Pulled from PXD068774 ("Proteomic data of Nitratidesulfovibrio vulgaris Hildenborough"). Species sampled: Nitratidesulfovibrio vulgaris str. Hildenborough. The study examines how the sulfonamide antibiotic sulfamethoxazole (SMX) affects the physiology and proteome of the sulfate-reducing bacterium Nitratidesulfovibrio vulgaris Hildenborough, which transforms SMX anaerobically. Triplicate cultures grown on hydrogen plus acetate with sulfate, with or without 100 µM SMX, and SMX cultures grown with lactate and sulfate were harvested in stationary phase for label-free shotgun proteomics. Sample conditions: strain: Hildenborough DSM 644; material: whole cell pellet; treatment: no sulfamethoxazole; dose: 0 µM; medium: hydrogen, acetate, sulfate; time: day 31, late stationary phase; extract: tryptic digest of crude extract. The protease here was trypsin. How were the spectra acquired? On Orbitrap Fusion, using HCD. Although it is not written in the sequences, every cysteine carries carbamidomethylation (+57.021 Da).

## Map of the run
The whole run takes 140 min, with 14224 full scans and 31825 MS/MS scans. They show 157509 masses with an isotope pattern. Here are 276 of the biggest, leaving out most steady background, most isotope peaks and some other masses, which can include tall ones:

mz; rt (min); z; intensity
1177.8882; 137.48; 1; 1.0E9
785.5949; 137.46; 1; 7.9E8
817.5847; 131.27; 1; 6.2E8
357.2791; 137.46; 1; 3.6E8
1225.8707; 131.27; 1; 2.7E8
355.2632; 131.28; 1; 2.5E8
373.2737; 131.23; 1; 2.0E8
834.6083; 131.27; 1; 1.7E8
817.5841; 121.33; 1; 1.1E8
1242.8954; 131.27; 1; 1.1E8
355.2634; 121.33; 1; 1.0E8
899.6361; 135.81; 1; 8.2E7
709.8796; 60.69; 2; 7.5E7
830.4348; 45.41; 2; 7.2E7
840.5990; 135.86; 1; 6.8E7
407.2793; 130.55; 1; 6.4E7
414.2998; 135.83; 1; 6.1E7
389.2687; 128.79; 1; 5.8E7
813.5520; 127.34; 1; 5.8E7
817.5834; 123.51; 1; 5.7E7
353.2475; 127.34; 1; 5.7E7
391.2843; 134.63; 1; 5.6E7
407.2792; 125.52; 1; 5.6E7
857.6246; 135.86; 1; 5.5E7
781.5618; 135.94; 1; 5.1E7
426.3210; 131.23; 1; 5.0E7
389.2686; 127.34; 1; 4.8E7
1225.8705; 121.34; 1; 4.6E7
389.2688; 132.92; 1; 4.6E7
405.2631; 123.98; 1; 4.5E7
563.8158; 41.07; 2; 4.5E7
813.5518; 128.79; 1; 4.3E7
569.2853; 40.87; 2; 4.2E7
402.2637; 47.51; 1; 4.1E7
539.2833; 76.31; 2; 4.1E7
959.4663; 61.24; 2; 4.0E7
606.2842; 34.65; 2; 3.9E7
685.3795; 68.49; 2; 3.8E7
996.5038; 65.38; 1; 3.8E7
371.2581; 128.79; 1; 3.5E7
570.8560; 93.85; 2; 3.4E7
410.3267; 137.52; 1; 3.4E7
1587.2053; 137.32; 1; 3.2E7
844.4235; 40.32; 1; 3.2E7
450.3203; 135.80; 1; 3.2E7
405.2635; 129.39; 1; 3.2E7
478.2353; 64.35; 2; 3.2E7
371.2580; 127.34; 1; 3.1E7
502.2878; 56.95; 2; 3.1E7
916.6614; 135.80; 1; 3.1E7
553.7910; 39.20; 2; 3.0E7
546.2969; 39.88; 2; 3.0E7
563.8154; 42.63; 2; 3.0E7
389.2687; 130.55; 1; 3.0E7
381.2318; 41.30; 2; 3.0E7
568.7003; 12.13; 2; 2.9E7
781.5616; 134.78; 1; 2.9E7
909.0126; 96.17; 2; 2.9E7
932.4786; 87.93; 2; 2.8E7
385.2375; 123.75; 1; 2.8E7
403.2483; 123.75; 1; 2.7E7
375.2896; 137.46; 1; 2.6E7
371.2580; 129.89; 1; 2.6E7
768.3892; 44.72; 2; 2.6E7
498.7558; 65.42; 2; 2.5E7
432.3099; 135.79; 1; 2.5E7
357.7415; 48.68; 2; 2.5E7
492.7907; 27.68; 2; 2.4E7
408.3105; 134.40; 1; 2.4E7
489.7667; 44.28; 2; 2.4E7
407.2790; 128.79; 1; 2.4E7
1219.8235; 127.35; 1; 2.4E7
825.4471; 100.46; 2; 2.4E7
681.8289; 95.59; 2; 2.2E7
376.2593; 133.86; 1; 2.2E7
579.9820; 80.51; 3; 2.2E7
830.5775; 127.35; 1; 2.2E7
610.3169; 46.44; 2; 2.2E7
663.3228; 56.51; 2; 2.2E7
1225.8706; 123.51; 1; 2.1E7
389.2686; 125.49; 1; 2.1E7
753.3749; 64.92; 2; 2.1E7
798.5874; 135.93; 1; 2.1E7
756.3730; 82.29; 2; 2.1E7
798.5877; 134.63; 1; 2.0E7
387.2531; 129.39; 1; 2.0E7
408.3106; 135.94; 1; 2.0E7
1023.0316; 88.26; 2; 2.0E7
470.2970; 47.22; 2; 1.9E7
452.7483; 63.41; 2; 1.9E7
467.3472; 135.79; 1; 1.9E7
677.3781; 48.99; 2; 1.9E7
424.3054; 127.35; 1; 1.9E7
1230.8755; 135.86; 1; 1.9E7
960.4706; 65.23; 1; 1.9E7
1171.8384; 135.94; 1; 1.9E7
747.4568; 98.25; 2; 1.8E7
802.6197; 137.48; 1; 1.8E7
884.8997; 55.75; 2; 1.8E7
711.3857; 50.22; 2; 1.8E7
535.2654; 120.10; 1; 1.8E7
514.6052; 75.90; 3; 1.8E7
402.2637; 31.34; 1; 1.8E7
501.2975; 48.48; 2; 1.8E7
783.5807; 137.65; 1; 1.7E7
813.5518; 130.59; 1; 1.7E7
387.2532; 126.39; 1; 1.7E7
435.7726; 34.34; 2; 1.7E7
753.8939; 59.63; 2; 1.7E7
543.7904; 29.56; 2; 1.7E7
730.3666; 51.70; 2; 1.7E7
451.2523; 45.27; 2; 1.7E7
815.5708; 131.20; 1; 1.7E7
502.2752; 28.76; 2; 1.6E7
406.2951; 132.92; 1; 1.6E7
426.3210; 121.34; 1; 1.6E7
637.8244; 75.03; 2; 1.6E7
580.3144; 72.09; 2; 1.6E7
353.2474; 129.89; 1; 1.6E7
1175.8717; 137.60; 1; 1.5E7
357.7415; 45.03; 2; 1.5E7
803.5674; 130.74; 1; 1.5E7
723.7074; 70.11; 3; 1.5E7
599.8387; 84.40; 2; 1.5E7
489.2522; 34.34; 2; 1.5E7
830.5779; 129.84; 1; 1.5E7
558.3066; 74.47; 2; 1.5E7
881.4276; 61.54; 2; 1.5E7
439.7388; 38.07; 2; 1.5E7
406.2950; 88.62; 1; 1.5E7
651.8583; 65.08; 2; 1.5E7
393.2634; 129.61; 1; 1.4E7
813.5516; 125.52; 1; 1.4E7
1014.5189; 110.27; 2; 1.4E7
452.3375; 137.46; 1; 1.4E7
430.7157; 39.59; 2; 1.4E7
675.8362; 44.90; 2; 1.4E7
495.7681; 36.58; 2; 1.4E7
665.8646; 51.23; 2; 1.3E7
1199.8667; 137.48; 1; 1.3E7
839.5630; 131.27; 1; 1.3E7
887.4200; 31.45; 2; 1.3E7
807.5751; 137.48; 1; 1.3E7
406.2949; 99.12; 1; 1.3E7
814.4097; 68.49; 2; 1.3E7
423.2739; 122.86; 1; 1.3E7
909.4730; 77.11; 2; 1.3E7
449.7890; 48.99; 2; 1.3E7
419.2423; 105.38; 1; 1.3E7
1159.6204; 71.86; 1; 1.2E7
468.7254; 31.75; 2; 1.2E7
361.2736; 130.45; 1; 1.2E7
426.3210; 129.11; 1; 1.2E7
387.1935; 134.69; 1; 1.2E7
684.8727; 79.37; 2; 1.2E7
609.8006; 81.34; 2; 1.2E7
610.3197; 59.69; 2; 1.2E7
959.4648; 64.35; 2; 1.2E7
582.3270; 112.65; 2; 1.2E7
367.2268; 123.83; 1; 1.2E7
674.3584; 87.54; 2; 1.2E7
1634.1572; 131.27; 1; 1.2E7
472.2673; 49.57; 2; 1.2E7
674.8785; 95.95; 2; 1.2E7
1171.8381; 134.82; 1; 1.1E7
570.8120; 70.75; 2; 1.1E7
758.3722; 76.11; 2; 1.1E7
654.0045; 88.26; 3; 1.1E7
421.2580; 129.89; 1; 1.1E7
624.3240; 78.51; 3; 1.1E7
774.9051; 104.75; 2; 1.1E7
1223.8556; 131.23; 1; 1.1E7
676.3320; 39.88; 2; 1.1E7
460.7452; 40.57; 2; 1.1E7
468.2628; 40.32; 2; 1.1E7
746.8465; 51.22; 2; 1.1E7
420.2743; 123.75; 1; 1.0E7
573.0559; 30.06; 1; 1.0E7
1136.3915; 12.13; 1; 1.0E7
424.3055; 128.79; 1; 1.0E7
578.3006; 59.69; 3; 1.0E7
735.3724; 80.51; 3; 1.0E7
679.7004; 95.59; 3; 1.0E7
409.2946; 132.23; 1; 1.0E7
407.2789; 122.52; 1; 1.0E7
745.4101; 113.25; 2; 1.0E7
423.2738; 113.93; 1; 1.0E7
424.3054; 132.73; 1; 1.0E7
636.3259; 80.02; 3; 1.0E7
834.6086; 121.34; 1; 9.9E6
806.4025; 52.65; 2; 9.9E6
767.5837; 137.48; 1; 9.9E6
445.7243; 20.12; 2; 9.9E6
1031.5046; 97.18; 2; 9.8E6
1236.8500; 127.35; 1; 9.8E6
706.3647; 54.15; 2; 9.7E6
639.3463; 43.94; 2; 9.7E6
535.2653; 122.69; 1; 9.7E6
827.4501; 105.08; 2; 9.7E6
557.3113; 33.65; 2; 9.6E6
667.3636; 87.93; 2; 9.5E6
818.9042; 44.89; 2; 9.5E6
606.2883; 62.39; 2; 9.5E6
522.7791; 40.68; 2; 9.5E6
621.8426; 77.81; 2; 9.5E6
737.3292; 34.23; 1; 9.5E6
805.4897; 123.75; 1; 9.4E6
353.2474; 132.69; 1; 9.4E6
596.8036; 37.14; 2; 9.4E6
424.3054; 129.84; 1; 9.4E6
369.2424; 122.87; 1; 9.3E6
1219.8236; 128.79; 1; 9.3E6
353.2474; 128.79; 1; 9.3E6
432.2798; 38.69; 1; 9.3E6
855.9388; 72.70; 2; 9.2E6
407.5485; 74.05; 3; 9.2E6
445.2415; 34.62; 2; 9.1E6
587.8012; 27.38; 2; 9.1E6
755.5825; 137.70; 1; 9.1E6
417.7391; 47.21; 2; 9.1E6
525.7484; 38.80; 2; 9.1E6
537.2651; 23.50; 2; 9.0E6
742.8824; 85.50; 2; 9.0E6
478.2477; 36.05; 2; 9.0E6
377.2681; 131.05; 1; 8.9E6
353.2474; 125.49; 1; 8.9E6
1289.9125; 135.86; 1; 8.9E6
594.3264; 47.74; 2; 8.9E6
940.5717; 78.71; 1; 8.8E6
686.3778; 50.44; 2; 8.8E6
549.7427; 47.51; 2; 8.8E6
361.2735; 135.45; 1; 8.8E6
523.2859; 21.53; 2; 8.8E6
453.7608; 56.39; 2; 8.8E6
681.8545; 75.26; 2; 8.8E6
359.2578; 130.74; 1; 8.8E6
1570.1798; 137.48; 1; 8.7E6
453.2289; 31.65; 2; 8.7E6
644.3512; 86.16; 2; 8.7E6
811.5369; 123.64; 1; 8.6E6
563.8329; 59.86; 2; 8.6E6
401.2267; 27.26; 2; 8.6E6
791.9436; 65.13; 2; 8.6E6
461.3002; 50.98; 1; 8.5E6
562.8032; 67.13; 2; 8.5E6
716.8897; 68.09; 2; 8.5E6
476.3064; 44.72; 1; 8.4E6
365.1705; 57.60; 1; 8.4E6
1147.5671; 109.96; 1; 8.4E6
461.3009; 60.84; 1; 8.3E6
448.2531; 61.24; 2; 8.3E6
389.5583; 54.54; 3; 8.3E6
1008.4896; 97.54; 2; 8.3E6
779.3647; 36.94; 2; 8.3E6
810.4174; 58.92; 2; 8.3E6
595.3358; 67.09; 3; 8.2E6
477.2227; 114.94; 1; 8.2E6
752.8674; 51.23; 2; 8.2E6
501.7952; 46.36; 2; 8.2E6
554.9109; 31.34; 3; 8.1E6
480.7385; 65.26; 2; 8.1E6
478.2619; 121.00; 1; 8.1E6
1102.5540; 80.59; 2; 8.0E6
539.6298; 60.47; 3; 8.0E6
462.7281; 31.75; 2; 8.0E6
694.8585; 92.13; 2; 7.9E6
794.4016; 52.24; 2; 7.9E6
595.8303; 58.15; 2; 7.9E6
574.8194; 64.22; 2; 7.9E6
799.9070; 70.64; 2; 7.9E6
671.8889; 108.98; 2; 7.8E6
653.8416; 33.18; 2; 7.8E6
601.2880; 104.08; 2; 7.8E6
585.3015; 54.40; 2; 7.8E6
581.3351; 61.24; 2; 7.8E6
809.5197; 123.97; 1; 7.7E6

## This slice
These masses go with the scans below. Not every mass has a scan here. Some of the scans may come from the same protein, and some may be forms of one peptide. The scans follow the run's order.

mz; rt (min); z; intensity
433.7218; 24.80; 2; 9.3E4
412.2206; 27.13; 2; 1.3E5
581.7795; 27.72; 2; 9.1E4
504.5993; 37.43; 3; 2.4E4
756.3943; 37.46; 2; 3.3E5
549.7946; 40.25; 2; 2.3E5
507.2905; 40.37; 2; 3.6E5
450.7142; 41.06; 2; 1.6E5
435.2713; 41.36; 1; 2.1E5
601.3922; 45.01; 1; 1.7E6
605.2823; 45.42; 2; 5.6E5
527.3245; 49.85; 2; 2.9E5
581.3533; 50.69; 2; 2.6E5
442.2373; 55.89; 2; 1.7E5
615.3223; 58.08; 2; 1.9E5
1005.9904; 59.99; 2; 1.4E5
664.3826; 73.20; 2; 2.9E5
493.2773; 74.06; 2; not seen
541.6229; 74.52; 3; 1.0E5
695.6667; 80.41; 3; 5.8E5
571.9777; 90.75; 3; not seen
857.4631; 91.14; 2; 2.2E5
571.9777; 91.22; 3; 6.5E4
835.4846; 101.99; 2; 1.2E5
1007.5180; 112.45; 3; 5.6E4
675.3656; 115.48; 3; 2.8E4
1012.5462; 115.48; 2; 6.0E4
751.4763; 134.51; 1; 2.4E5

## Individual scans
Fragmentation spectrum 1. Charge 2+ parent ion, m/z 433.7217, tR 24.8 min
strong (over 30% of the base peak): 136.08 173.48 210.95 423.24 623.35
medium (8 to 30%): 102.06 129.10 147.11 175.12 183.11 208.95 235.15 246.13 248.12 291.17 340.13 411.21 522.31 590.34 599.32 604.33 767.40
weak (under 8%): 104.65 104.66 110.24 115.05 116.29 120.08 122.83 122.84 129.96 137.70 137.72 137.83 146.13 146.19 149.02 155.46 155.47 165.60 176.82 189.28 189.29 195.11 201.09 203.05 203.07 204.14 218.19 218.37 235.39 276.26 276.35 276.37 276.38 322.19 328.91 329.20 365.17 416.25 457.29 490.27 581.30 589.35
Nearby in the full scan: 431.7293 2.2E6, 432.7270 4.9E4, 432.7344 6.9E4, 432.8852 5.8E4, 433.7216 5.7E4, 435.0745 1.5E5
Fragment matches:
imm(E)	102.06
b2	115.05
imm(F)	120.08
y1	175.12
y2	322.19
y3	423.24
y4	522.31
y5	623.35
Sequence: GGETVTFR (99%)
From: Multiphosphoryl transfer protein, putative (DVU_0981, Q72DE8)

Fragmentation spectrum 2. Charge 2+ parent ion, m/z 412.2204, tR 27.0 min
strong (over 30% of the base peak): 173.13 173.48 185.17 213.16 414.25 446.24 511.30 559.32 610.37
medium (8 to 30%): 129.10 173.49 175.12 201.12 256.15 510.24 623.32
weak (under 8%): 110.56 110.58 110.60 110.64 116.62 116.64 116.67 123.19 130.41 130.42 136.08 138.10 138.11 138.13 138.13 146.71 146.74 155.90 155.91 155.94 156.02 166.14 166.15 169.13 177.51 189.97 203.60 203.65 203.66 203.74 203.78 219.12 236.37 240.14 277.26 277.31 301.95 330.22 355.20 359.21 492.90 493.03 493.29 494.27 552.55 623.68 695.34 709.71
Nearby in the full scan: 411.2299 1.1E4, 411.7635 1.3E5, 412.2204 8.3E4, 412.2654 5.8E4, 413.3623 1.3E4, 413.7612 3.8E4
Fragment matches: none
Sequence: no reliable match

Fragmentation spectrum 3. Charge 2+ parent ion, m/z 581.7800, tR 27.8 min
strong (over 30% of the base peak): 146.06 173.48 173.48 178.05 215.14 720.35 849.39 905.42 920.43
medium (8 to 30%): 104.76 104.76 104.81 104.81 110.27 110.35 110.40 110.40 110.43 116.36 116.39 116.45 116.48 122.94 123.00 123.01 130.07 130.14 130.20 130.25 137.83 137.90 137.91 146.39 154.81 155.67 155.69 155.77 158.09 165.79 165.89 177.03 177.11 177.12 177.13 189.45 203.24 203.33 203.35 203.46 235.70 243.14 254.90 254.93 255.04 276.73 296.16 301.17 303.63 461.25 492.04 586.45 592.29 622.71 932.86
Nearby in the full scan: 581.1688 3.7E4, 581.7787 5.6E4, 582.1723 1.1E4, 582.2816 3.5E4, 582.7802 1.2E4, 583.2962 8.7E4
Fragment matches:
y1-NH3	158.09
a2	215.14
b2	243.14
b3-H2O	296.16
y4	461.25
y5	592.29
y6	720.35
y7	849.39
y8	920.43
Sequence: ELAEQMTQGR (99%)
From: Multiphosphoryl transfer protein, putative (DVU_0981, Q72DE8)

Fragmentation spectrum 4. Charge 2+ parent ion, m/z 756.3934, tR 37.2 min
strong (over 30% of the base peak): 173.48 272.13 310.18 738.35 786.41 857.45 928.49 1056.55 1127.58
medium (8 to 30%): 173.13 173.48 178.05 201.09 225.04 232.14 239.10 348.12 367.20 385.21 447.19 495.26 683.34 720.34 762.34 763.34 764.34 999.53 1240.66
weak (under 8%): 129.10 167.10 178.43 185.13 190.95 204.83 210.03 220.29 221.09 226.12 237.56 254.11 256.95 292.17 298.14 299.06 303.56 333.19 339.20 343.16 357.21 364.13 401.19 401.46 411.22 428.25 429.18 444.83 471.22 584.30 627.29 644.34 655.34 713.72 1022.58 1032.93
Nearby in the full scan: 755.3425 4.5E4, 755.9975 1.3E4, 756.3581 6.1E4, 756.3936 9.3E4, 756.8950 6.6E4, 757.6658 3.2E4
Fragment matches:
internal-AL	185.13
b2	201.09
y2	232.14
b3-H2O	254.11
b3	272.13
internal-APAV	339.20
a4	357.21
b4-H2O	367.20
b4	385.21
b6-H2O	495.26
b7	584.30
b8	655.34
y8	786.41
y9	857.45
y10	928.49
y11	999.53
y12	1056.55
y13	1127.58
y14	1240.66
Sequence: EAALAGAAAPAVTADGR (99%)
From: Multiphosphoryl transfer protein, putative (DVU_0981, Q72DE8)

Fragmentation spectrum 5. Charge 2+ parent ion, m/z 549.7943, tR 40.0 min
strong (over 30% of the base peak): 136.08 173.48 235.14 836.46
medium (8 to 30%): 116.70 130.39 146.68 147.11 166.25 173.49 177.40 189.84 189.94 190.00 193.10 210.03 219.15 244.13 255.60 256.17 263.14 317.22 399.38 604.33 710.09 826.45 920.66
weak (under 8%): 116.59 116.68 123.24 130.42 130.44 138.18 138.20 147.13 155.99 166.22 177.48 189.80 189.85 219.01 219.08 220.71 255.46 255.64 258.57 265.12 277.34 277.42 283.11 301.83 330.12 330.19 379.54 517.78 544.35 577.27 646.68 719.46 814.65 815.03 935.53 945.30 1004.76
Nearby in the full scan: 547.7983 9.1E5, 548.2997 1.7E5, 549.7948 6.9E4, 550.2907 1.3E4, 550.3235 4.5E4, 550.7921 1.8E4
Fragment matches:
imm(Y)	136.08
y1	147.11
a2	235.14
b2	263.14
y3	317.22
y5	544.35
y7	836.46
y8	935.53
Sequence: YVYEQVGIK (98%)
From: protein-glutamate O-methyltransferase (cheR-1, Q72BN9)

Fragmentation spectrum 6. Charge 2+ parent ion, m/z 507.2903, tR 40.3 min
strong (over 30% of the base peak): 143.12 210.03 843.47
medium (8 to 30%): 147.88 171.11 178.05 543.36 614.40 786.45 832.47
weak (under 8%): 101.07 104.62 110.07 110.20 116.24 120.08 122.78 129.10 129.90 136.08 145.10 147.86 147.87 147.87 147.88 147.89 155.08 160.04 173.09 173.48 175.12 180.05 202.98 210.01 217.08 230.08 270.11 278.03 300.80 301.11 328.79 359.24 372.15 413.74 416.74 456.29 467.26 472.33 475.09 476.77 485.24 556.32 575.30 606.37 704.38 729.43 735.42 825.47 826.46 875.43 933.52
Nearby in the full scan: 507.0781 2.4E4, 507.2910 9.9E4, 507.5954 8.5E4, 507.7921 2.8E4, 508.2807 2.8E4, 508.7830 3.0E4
Fragment matches:
a2	143.12
b2	171.11
y1	175.12
internal-GGD	230.08
internal-GGDA	301.11
y3	359.24
y4	472.33
y5	543.36
y6	614.40
y7	729.43
y8	786.45
y9-H2O	825.47
y9	843.47
Sequence: AVGGDAALALR (99%)
From: Multiphosphoryl transfer protein, putative (DVU_0981, Q72DE8)

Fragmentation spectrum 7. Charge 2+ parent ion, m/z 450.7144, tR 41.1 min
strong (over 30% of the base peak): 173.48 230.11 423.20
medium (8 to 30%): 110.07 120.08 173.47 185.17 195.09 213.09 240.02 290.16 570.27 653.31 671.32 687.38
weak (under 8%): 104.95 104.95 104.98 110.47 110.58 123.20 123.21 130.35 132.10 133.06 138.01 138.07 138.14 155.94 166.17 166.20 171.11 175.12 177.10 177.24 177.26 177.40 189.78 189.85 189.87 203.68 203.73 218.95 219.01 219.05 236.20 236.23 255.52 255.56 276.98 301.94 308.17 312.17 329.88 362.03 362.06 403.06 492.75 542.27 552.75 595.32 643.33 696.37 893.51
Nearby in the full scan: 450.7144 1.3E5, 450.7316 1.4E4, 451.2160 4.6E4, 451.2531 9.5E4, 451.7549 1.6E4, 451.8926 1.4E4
Fragment matches: none
Sequence: not identified

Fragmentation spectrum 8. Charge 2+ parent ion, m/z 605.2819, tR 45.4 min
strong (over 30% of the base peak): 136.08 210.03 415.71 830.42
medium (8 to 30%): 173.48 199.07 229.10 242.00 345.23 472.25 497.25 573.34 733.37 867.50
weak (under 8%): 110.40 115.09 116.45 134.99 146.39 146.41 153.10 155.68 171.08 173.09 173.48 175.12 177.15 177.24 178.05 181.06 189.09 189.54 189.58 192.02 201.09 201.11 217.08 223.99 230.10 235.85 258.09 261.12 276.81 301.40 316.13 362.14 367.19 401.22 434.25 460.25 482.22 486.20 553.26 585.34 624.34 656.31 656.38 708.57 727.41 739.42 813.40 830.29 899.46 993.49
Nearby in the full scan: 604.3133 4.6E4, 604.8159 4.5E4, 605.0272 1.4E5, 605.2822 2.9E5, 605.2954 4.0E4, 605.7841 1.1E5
Fragment matches:
imm(Y)	136.08
y1	175.12
a2	189.09
b2-H2O	199.07
b2	217.08
internal-PC-CO	230.10
internal-PC	258.09
internal-YP	261.12
y3	345.23
b3-H2O	362.14
y6^2+	367.19
y7^2+	415.71
y4	460.25
internal-PCLD	486.20
y8^2+	497.25
y5	573.34
internal-PCLDGI	656.31
y6	733.37
y7-NH3	813.40
y7	830.42
y8	993.49
Sequence: ESYPCLDGIR (99%)
From: Indolepyruvate ferredoxin oxidoreductase, beta subunit, putative (DVU_1950, Q72AP2)

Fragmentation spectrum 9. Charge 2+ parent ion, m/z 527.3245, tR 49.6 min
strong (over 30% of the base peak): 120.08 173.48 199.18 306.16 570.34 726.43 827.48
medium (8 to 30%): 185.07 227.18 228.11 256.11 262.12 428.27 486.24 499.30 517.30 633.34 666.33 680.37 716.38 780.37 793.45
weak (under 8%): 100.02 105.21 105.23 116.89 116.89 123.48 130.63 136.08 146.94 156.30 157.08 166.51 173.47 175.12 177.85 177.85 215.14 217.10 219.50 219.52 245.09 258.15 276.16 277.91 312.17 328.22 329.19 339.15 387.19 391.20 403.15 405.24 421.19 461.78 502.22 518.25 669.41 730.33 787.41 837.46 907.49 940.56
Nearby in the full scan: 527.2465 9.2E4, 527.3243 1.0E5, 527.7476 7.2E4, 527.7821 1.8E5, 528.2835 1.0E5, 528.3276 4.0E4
Fragment matches:
y1	175.12
a2	199.18
b2	227.18
internal-TGV	258.15
y3-NH3	312.17
b3	328.22
y3	329.19
y9-H2O^2+	405.24
y4	428.27
y10-H2O^2+	461.78
y5	499.30
y6	570.34
y7	669.41
y8	726.43
y9	827.48
y10	940.56
Sequence: LLTGVAAVGPR (99%)
From: Multiphosphoryl transfer protein, putative (DVU_0981, Q72DE8)
Likely interfering peptide: FNIYIQEK, charge 2, m/z 527.78; its peaks: b2 262.12, y2 276.16, y4 517.30, y5 680.37, y6 793.45, y7 907.49

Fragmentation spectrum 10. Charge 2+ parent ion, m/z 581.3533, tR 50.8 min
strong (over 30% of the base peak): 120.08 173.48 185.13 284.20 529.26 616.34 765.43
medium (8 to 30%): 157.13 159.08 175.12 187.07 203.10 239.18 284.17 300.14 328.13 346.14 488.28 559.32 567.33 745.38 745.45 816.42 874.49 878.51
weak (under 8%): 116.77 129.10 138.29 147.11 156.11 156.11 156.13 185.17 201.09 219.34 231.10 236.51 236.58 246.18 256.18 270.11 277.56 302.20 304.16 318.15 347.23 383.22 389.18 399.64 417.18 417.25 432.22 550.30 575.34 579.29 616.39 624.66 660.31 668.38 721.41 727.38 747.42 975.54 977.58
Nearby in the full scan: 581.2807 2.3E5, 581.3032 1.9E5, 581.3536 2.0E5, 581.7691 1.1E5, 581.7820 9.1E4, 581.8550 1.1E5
Fragment matches:
a2	157.13
y1	175.12
b2	185.13
y5^2+	284.17
b3	284.20
y7^2+	383.22
y5-NH3	550.30
y5	567.33
y6	668.38
y7-H2O	747.42
y7	765.43
y8	878.51
y9	977.58
Sequence: AIVIPTPPTPR (99%)
From: Transcriptional regulator, putative (DVU_3131, Q726H7)

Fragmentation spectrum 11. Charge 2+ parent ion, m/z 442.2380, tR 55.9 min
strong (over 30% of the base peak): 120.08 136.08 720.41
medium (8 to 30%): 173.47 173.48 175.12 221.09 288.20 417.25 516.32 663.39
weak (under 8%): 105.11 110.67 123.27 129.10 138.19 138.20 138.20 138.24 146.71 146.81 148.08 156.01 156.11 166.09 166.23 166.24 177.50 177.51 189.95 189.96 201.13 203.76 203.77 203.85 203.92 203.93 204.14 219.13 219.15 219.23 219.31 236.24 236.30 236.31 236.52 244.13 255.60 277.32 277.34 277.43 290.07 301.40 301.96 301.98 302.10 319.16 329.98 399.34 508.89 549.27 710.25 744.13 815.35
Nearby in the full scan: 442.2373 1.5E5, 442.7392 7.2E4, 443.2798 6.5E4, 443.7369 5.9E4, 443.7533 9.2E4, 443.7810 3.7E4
Fragment matches:
imm(F)	120.08
imm(Y)	136.08
y1	175.12
b2	221.09
y2	288.20
y3	417.25
y4	516.32
y5	663.39
y6	720.41
Sequence: YGFVELR (99%)
From: Histidine--tRNA ligase (hisS, P62379)

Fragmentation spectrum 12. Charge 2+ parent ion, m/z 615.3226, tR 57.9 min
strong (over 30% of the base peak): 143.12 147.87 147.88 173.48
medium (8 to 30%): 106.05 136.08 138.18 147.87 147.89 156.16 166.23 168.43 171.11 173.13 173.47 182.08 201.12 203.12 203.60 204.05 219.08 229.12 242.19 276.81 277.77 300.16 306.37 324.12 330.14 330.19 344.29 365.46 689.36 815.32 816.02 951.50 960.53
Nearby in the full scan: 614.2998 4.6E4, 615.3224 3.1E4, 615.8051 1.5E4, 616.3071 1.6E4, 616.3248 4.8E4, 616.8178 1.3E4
Fragment matches:
y1	106.05
a2	143.12
b2	171.11
b3	300.16
Sequence: AVELGVQAVADAS (30%)
From: Indolepyruvate ferredoxin oxidoreductase, beta subunit, putative (DVU_1950, Q72AP2), if the peptide is right

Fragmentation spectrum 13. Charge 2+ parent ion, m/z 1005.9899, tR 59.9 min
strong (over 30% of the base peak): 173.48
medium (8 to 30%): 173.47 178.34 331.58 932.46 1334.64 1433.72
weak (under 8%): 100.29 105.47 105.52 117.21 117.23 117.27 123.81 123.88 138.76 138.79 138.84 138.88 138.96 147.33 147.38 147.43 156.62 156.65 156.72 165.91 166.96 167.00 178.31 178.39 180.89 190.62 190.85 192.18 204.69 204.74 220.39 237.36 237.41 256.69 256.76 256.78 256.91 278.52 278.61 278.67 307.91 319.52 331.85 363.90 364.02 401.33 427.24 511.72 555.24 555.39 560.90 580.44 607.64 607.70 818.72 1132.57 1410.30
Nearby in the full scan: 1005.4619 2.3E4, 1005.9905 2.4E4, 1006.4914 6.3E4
Fragment matches:
y11	932.46
y13	1132.57
y15	1334.64
y16	1433.72
Sequence: TTFEVVSDSIGSQGSVAGGGR (60%)
From: Histidine--tRNA ligase (hisS, P62379), if the peptide is right

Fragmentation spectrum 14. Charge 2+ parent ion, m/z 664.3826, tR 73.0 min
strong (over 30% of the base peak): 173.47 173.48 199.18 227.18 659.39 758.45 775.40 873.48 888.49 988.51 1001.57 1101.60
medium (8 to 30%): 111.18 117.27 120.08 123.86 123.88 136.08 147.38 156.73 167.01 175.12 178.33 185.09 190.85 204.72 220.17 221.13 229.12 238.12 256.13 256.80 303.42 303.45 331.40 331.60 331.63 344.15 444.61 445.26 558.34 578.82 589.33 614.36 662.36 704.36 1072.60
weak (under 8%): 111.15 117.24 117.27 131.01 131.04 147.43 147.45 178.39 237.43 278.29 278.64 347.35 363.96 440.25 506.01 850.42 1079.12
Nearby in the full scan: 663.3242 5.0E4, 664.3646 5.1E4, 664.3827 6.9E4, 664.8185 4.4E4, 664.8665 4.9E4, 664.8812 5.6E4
Fragment matches:
y1	175.12
a2	199.18
b2	227.18
internal-LDD	344.15
y5	445.26
y6	558.34
y7	659.39
y8	758.45
y9	873.48
y10	988.51
y11	1101.60
Sequence: LLLDDVTIAGAAR (99%)
From: Multiphosphoryl transfer protein, putative (DVU_0981, Q72DE8)
Likely interfering peptide: SPAALLADSDLVR, charge 2, m/z 664.36; its peaks: b2 185.09, b3 256.13, b5 440.25, y5 589.33, y6 704.36, y7 775.40, y8 888.49, y9 1001.57, y10 1072.60

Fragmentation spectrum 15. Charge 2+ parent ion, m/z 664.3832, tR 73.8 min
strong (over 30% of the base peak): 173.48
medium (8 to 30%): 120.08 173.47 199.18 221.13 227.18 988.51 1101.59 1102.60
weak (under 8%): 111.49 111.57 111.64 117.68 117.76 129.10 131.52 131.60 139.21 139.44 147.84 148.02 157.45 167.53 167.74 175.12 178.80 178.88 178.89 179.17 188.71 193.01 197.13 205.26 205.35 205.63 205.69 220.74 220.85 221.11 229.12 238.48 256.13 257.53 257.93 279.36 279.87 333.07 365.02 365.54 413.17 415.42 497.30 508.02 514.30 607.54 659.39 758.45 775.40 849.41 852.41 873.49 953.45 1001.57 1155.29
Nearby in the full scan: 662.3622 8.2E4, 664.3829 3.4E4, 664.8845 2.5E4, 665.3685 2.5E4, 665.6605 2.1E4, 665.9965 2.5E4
Same precursor as scan 14. Shared peaks include that scan's b2, y1, y7, y8, y9, y10 and y11.
Fragment matches:
y1	175.12
a2	199.18
b2	227.18
y7	659.39
y8	758.45
y9	873.49
y10	988.51
y11	1101.59
y11 13C	1102.60
Sequence: LLLDDVTIAGAAR (99%)
From: Multiphosphoryl transfer protein, putative (DVU_0981, Q72DE8)

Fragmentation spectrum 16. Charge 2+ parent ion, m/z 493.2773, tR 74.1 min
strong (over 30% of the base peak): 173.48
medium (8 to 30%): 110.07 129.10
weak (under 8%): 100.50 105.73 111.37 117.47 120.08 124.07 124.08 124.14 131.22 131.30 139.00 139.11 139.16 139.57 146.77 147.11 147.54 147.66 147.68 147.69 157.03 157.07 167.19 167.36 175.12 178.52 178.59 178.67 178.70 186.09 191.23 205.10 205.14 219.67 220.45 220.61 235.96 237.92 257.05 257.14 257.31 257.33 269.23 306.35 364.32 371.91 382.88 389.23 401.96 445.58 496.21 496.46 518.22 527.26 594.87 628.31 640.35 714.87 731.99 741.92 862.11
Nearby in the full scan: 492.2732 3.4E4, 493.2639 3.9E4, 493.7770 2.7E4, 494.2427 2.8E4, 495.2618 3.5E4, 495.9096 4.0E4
Fragment matches: none
Sequence: none found

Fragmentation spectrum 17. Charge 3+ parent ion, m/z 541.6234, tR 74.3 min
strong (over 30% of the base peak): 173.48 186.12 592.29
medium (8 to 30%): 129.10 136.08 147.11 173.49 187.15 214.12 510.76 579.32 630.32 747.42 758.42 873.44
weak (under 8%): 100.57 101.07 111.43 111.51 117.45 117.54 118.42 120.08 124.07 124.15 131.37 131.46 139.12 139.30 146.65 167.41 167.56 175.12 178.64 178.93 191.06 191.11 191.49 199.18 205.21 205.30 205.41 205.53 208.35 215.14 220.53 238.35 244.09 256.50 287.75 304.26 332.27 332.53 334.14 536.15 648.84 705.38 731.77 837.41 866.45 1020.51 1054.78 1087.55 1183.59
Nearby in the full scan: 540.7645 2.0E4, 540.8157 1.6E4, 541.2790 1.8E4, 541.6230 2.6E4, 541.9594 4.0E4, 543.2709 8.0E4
Fragment matches:
imm(Q)	101.07
imm(F)	120.08
imm(Y)	136.08
y1	175.12
a2	186.12
b2	214.12
y8^2+	510.76
y9^2+	592.29
y5	630.32
y10^2+	648.84
y11^2+	705.38
y6	758.42
y7	873.44
y8	1020.51
y9	1183.59
Sequence: NVIIYFDKPTQER (99%)
From: protein-glutamate O-methyltransferase (cheR-1, Q72BN9)

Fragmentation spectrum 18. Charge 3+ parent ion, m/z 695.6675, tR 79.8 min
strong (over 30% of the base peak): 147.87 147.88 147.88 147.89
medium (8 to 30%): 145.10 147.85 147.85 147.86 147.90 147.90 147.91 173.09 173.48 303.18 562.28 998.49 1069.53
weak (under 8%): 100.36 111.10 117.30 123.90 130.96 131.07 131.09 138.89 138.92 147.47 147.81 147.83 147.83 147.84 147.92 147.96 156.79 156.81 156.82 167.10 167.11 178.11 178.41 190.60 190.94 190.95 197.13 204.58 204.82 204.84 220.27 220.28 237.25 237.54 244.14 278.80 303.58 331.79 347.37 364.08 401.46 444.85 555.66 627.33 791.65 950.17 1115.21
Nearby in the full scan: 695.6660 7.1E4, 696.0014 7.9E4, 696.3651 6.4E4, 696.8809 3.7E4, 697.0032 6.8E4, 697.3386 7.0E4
Fragment matches:
a2	145.10
b2	173.09
y2	303.18
y5	562.28
y9	998.49
y10	1069.53
Sequence: TALDAGCEVVAGEIHGMAQR (85%)
From: Indolepyruvate ferredoxin oxidoreductase, beta subunit, putative (DVU_1950, Q72AP2)

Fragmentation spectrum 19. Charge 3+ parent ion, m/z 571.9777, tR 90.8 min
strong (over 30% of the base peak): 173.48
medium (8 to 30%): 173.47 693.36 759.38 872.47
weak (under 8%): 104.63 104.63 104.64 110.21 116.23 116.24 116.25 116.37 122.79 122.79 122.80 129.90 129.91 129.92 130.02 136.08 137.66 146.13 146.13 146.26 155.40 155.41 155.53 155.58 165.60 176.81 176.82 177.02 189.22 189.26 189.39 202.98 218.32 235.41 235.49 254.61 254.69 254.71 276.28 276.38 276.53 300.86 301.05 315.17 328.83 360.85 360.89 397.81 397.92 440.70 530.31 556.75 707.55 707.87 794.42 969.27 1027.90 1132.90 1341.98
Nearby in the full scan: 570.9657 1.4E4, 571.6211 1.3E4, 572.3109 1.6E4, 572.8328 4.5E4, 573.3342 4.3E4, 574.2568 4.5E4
Fragment matches:
y7	759.38
y8	872.47
Sequence: GGVVESTVLLGGWQSPK (60%)
From: Indolepyruvate ferredoxin oxidoreductase, beta subunit, putative (DVU_1950, Q72AP2), if the peptide is right

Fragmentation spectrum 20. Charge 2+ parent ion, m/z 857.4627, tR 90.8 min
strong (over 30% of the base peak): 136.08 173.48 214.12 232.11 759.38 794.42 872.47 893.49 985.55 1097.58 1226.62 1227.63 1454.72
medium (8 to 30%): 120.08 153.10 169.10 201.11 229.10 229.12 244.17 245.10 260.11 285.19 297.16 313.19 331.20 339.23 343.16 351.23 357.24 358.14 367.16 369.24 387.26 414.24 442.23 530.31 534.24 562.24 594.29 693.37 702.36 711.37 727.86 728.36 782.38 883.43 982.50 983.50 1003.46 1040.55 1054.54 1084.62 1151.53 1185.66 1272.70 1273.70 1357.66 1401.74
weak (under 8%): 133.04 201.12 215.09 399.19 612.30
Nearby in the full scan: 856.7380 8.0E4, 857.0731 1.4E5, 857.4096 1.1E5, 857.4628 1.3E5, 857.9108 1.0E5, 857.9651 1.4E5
Fragment matches:
b3	214.12
y2	244.17
a4	285.19
b4	313.19
y3	331.20
a5	414.24
b5	442.23
b7-H2O	612.30
y6	702.36
b8-H2O	711.37
y7	759.38
y8	872.47
y9	985.55
y10	1084.62
y11	1185.66
y12	1272.70
y12 13C	1273.70
y13	1401.74
Sequence: GGVVESTVLLGGWQSPK (99%)
From: Indolepyruvate ferredoxin oxidoreductase, beta subunit, putative (DVU_1950, Q72AP2)
Likely interfering peptide: YLSAHEQSSFYTTAVTYNTQTR, charge 3, m/z 856.74; its peaks: y6 782.38, y7 883.43, y8 982.50, b9 1003.46

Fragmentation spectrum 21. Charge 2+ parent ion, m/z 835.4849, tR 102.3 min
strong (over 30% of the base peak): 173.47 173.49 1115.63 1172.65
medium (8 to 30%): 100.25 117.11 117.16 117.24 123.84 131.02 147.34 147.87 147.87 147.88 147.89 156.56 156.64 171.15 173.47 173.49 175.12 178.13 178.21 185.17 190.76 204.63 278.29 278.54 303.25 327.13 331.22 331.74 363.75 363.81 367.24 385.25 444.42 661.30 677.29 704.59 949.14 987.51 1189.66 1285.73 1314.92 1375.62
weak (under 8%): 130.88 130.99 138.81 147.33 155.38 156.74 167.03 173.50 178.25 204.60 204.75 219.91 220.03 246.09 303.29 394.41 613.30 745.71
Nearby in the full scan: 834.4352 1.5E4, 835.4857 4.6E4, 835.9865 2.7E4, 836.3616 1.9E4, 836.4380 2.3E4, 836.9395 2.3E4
Fragment matches:
y1	175.12
a2	185.17
b4-H2O	367.24
b4	385.25
y10	1115.63
y11	1172.65
y12	1285.73
Sequence: IVTALGPFAADVQLVR (90%)
From: Multiphosphoryl transfer protein, putative (DVU_0981, Q72DE8)

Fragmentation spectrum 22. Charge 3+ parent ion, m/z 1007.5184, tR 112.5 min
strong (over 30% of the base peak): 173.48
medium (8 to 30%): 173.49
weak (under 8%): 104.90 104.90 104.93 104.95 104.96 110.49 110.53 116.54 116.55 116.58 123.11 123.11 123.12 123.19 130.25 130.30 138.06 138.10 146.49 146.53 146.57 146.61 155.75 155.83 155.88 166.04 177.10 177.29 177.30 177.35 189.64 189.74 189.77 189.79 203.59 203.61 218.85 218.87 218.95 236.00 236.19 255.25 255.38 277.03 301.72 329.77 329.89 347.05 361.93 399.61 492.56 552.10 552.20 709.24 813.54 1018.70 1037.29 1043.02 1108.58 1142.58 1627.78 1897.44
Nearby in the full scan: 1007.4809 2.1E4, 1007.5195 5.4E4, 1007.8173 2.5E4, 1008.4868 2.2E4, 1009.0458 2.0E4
Fragment matches: none
Sequence: no peptide assigned

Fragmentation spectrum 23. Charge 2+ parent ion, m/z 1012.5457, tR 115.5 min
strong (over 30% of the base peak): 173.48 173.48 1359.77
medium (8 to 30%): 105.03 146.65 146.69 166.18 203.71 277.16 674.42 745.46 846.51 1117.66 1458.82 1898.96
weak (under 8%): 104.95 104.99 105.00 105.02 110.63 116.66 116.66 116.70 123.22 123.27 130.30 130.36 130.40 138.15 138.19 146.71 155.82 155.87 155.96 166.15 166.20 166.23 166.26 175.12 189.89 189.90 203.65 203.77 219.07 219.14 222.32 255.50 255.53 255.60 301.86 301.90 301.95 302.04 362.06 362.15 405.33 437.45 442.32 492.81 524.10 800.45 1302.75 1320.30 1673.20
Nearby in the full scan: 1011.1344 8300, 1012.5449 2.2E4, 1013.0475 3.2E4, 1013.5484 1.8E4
Fragment matches:
y1	175.12
b2	277.16
y6	674.42
y7	745.46
y8	846.51
y11	1117.66
y13	1302.75
y14	1359.77
y15	1458.82
Sequence: IYMTGVGGQGTLTATTLLAR (90%)
From: Indolepyruvate ferredoxin oxidoreductase, beta subunit, putative (DVU_1950, Q72AP2)

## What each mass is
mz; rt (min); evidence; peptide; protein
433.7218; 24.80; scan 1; GGETVTFR; Multiphosphoryl transfer protein, putative (Q72DE8)
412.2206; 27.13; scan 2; unknown; -
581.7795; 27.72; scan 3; ELAEQMTQGR; Multiphosphoryl transfer protein, putative (Q72DE8)
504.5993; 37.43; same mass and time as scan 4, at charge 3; EAALAGAAAPAVTADGR; Multiphosphoryl transfer protein, putative (Q72DE8)
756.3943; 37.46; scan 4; EAALAGAAAPAVTADGR; Multiphosphoryl transfer protein, putative (Q72DE8)
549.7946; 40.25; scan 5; YVYEQVGIK; cheR-1
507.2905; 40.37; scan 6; AVGGDAALALR; Multiphosphoryl transfer protein, putative (Q72DE8)
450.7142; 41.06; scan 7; unknown; -
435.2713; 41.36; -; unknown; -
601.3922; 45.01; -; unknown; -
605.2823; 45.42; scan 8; ESYPCLDGIR; Indolepyruvate ferredoxin oxidoreductase, beta subunit, putative (Q72AP2)
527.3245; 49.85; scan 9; LLTGVAAVGPR; Multiphosphoryl transfer protein, putative (Q72DE8)
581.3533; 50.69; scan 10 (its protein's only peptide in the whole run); AIVIPTPPTPR; Transcriptional regulator, putative (Q726H7) (rests on one peptide)
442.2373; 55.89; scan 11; YGFVELR; hisS
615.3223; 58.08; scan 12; AVELGVQAVADAS (only a guess); Indolepyruvate ferredoxin oxidoreductase, beta subunit, putative (Q72AP2), if the peptide is right
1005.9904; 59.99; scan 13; TTFEVVSDSIGSQGSVAGGGR (uncertain); hisS, if the peptide is right
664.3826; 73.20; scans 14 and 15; LLLDDVTIAGAAR; Multiphosphoryl transfer protein, putative (Q72DE8)
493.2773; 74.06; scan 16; unknown; -
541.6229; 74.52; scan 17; NVIIYFDKPTQER; cheR-1
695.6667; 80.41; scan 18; TALDAGCEVVAGEIHGMAQR; Indolepyruvate ferredoxin oxidoreductase, beta subunit, putative (Q72AP2)
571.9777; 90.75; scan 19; GGVVESTVLLGGWQSPK (uncertain); Indolepyruvate ferredoxin oxidoreductase, beta subunit, putative (Q72AP2), if the peptide is right
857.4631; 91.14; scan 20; GGVVESTVLLGGWQSPK; Indolepyruvate ferredoxin oxidoreductase, beta subunit, putative (Q72AP2)
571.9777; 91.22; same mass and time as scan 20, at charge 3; GGVVESTVLLGGWQSPK; Indolepyruvate ferredoxin oxidoreductase, beta subunit, putative (Q72AP2)
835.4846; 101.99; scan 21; IVTALGPFAADVQLVR; Multiphosphoryl transfer protein, putative (Q72DE8)
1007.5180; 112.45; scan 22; unknown; -
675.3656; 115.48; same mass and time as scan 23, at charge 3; IYMTGVGGQGTLTATTLLAR; Indolepyruvate ferredoxin oxidoreductase, beta subunit, putative (Q72AP2)
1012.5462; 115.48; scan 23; IYMTGVGGQGTLTATTLLAR; Indolepyruvate ferredoxin oxidoreductase, beta subunit, putative (Q72AP2)
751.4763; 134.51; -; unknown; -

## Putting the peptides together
- Scans 1, 3, 4, 6, 9, 14, 15 and 21: 7 peptides of Multiphosphoryl transfer protein, putative (DVU_0981, Q72DE8). These scans cover residues 19-28, 186-201, 221-239, 363-375, 425-435 and 535-551 of its 854 residues.
- Scans 5 and 17: 2 peptides of protein-glutamate O-methyltransferase (cheR-1, Q72BN9). These scans cover residues 12-20 and 218-230 of its 271 residues.
- Scans 8, 18, 20 and 23: 4 peptides of Indolepyruvate ferredoxin oxidoreductase, beta subunit, putative (DVU_1950, Q72AP2). These scans cover residues 6-62 and 109-118 of its 198 residues. Scans 12 and 19 may belong here too.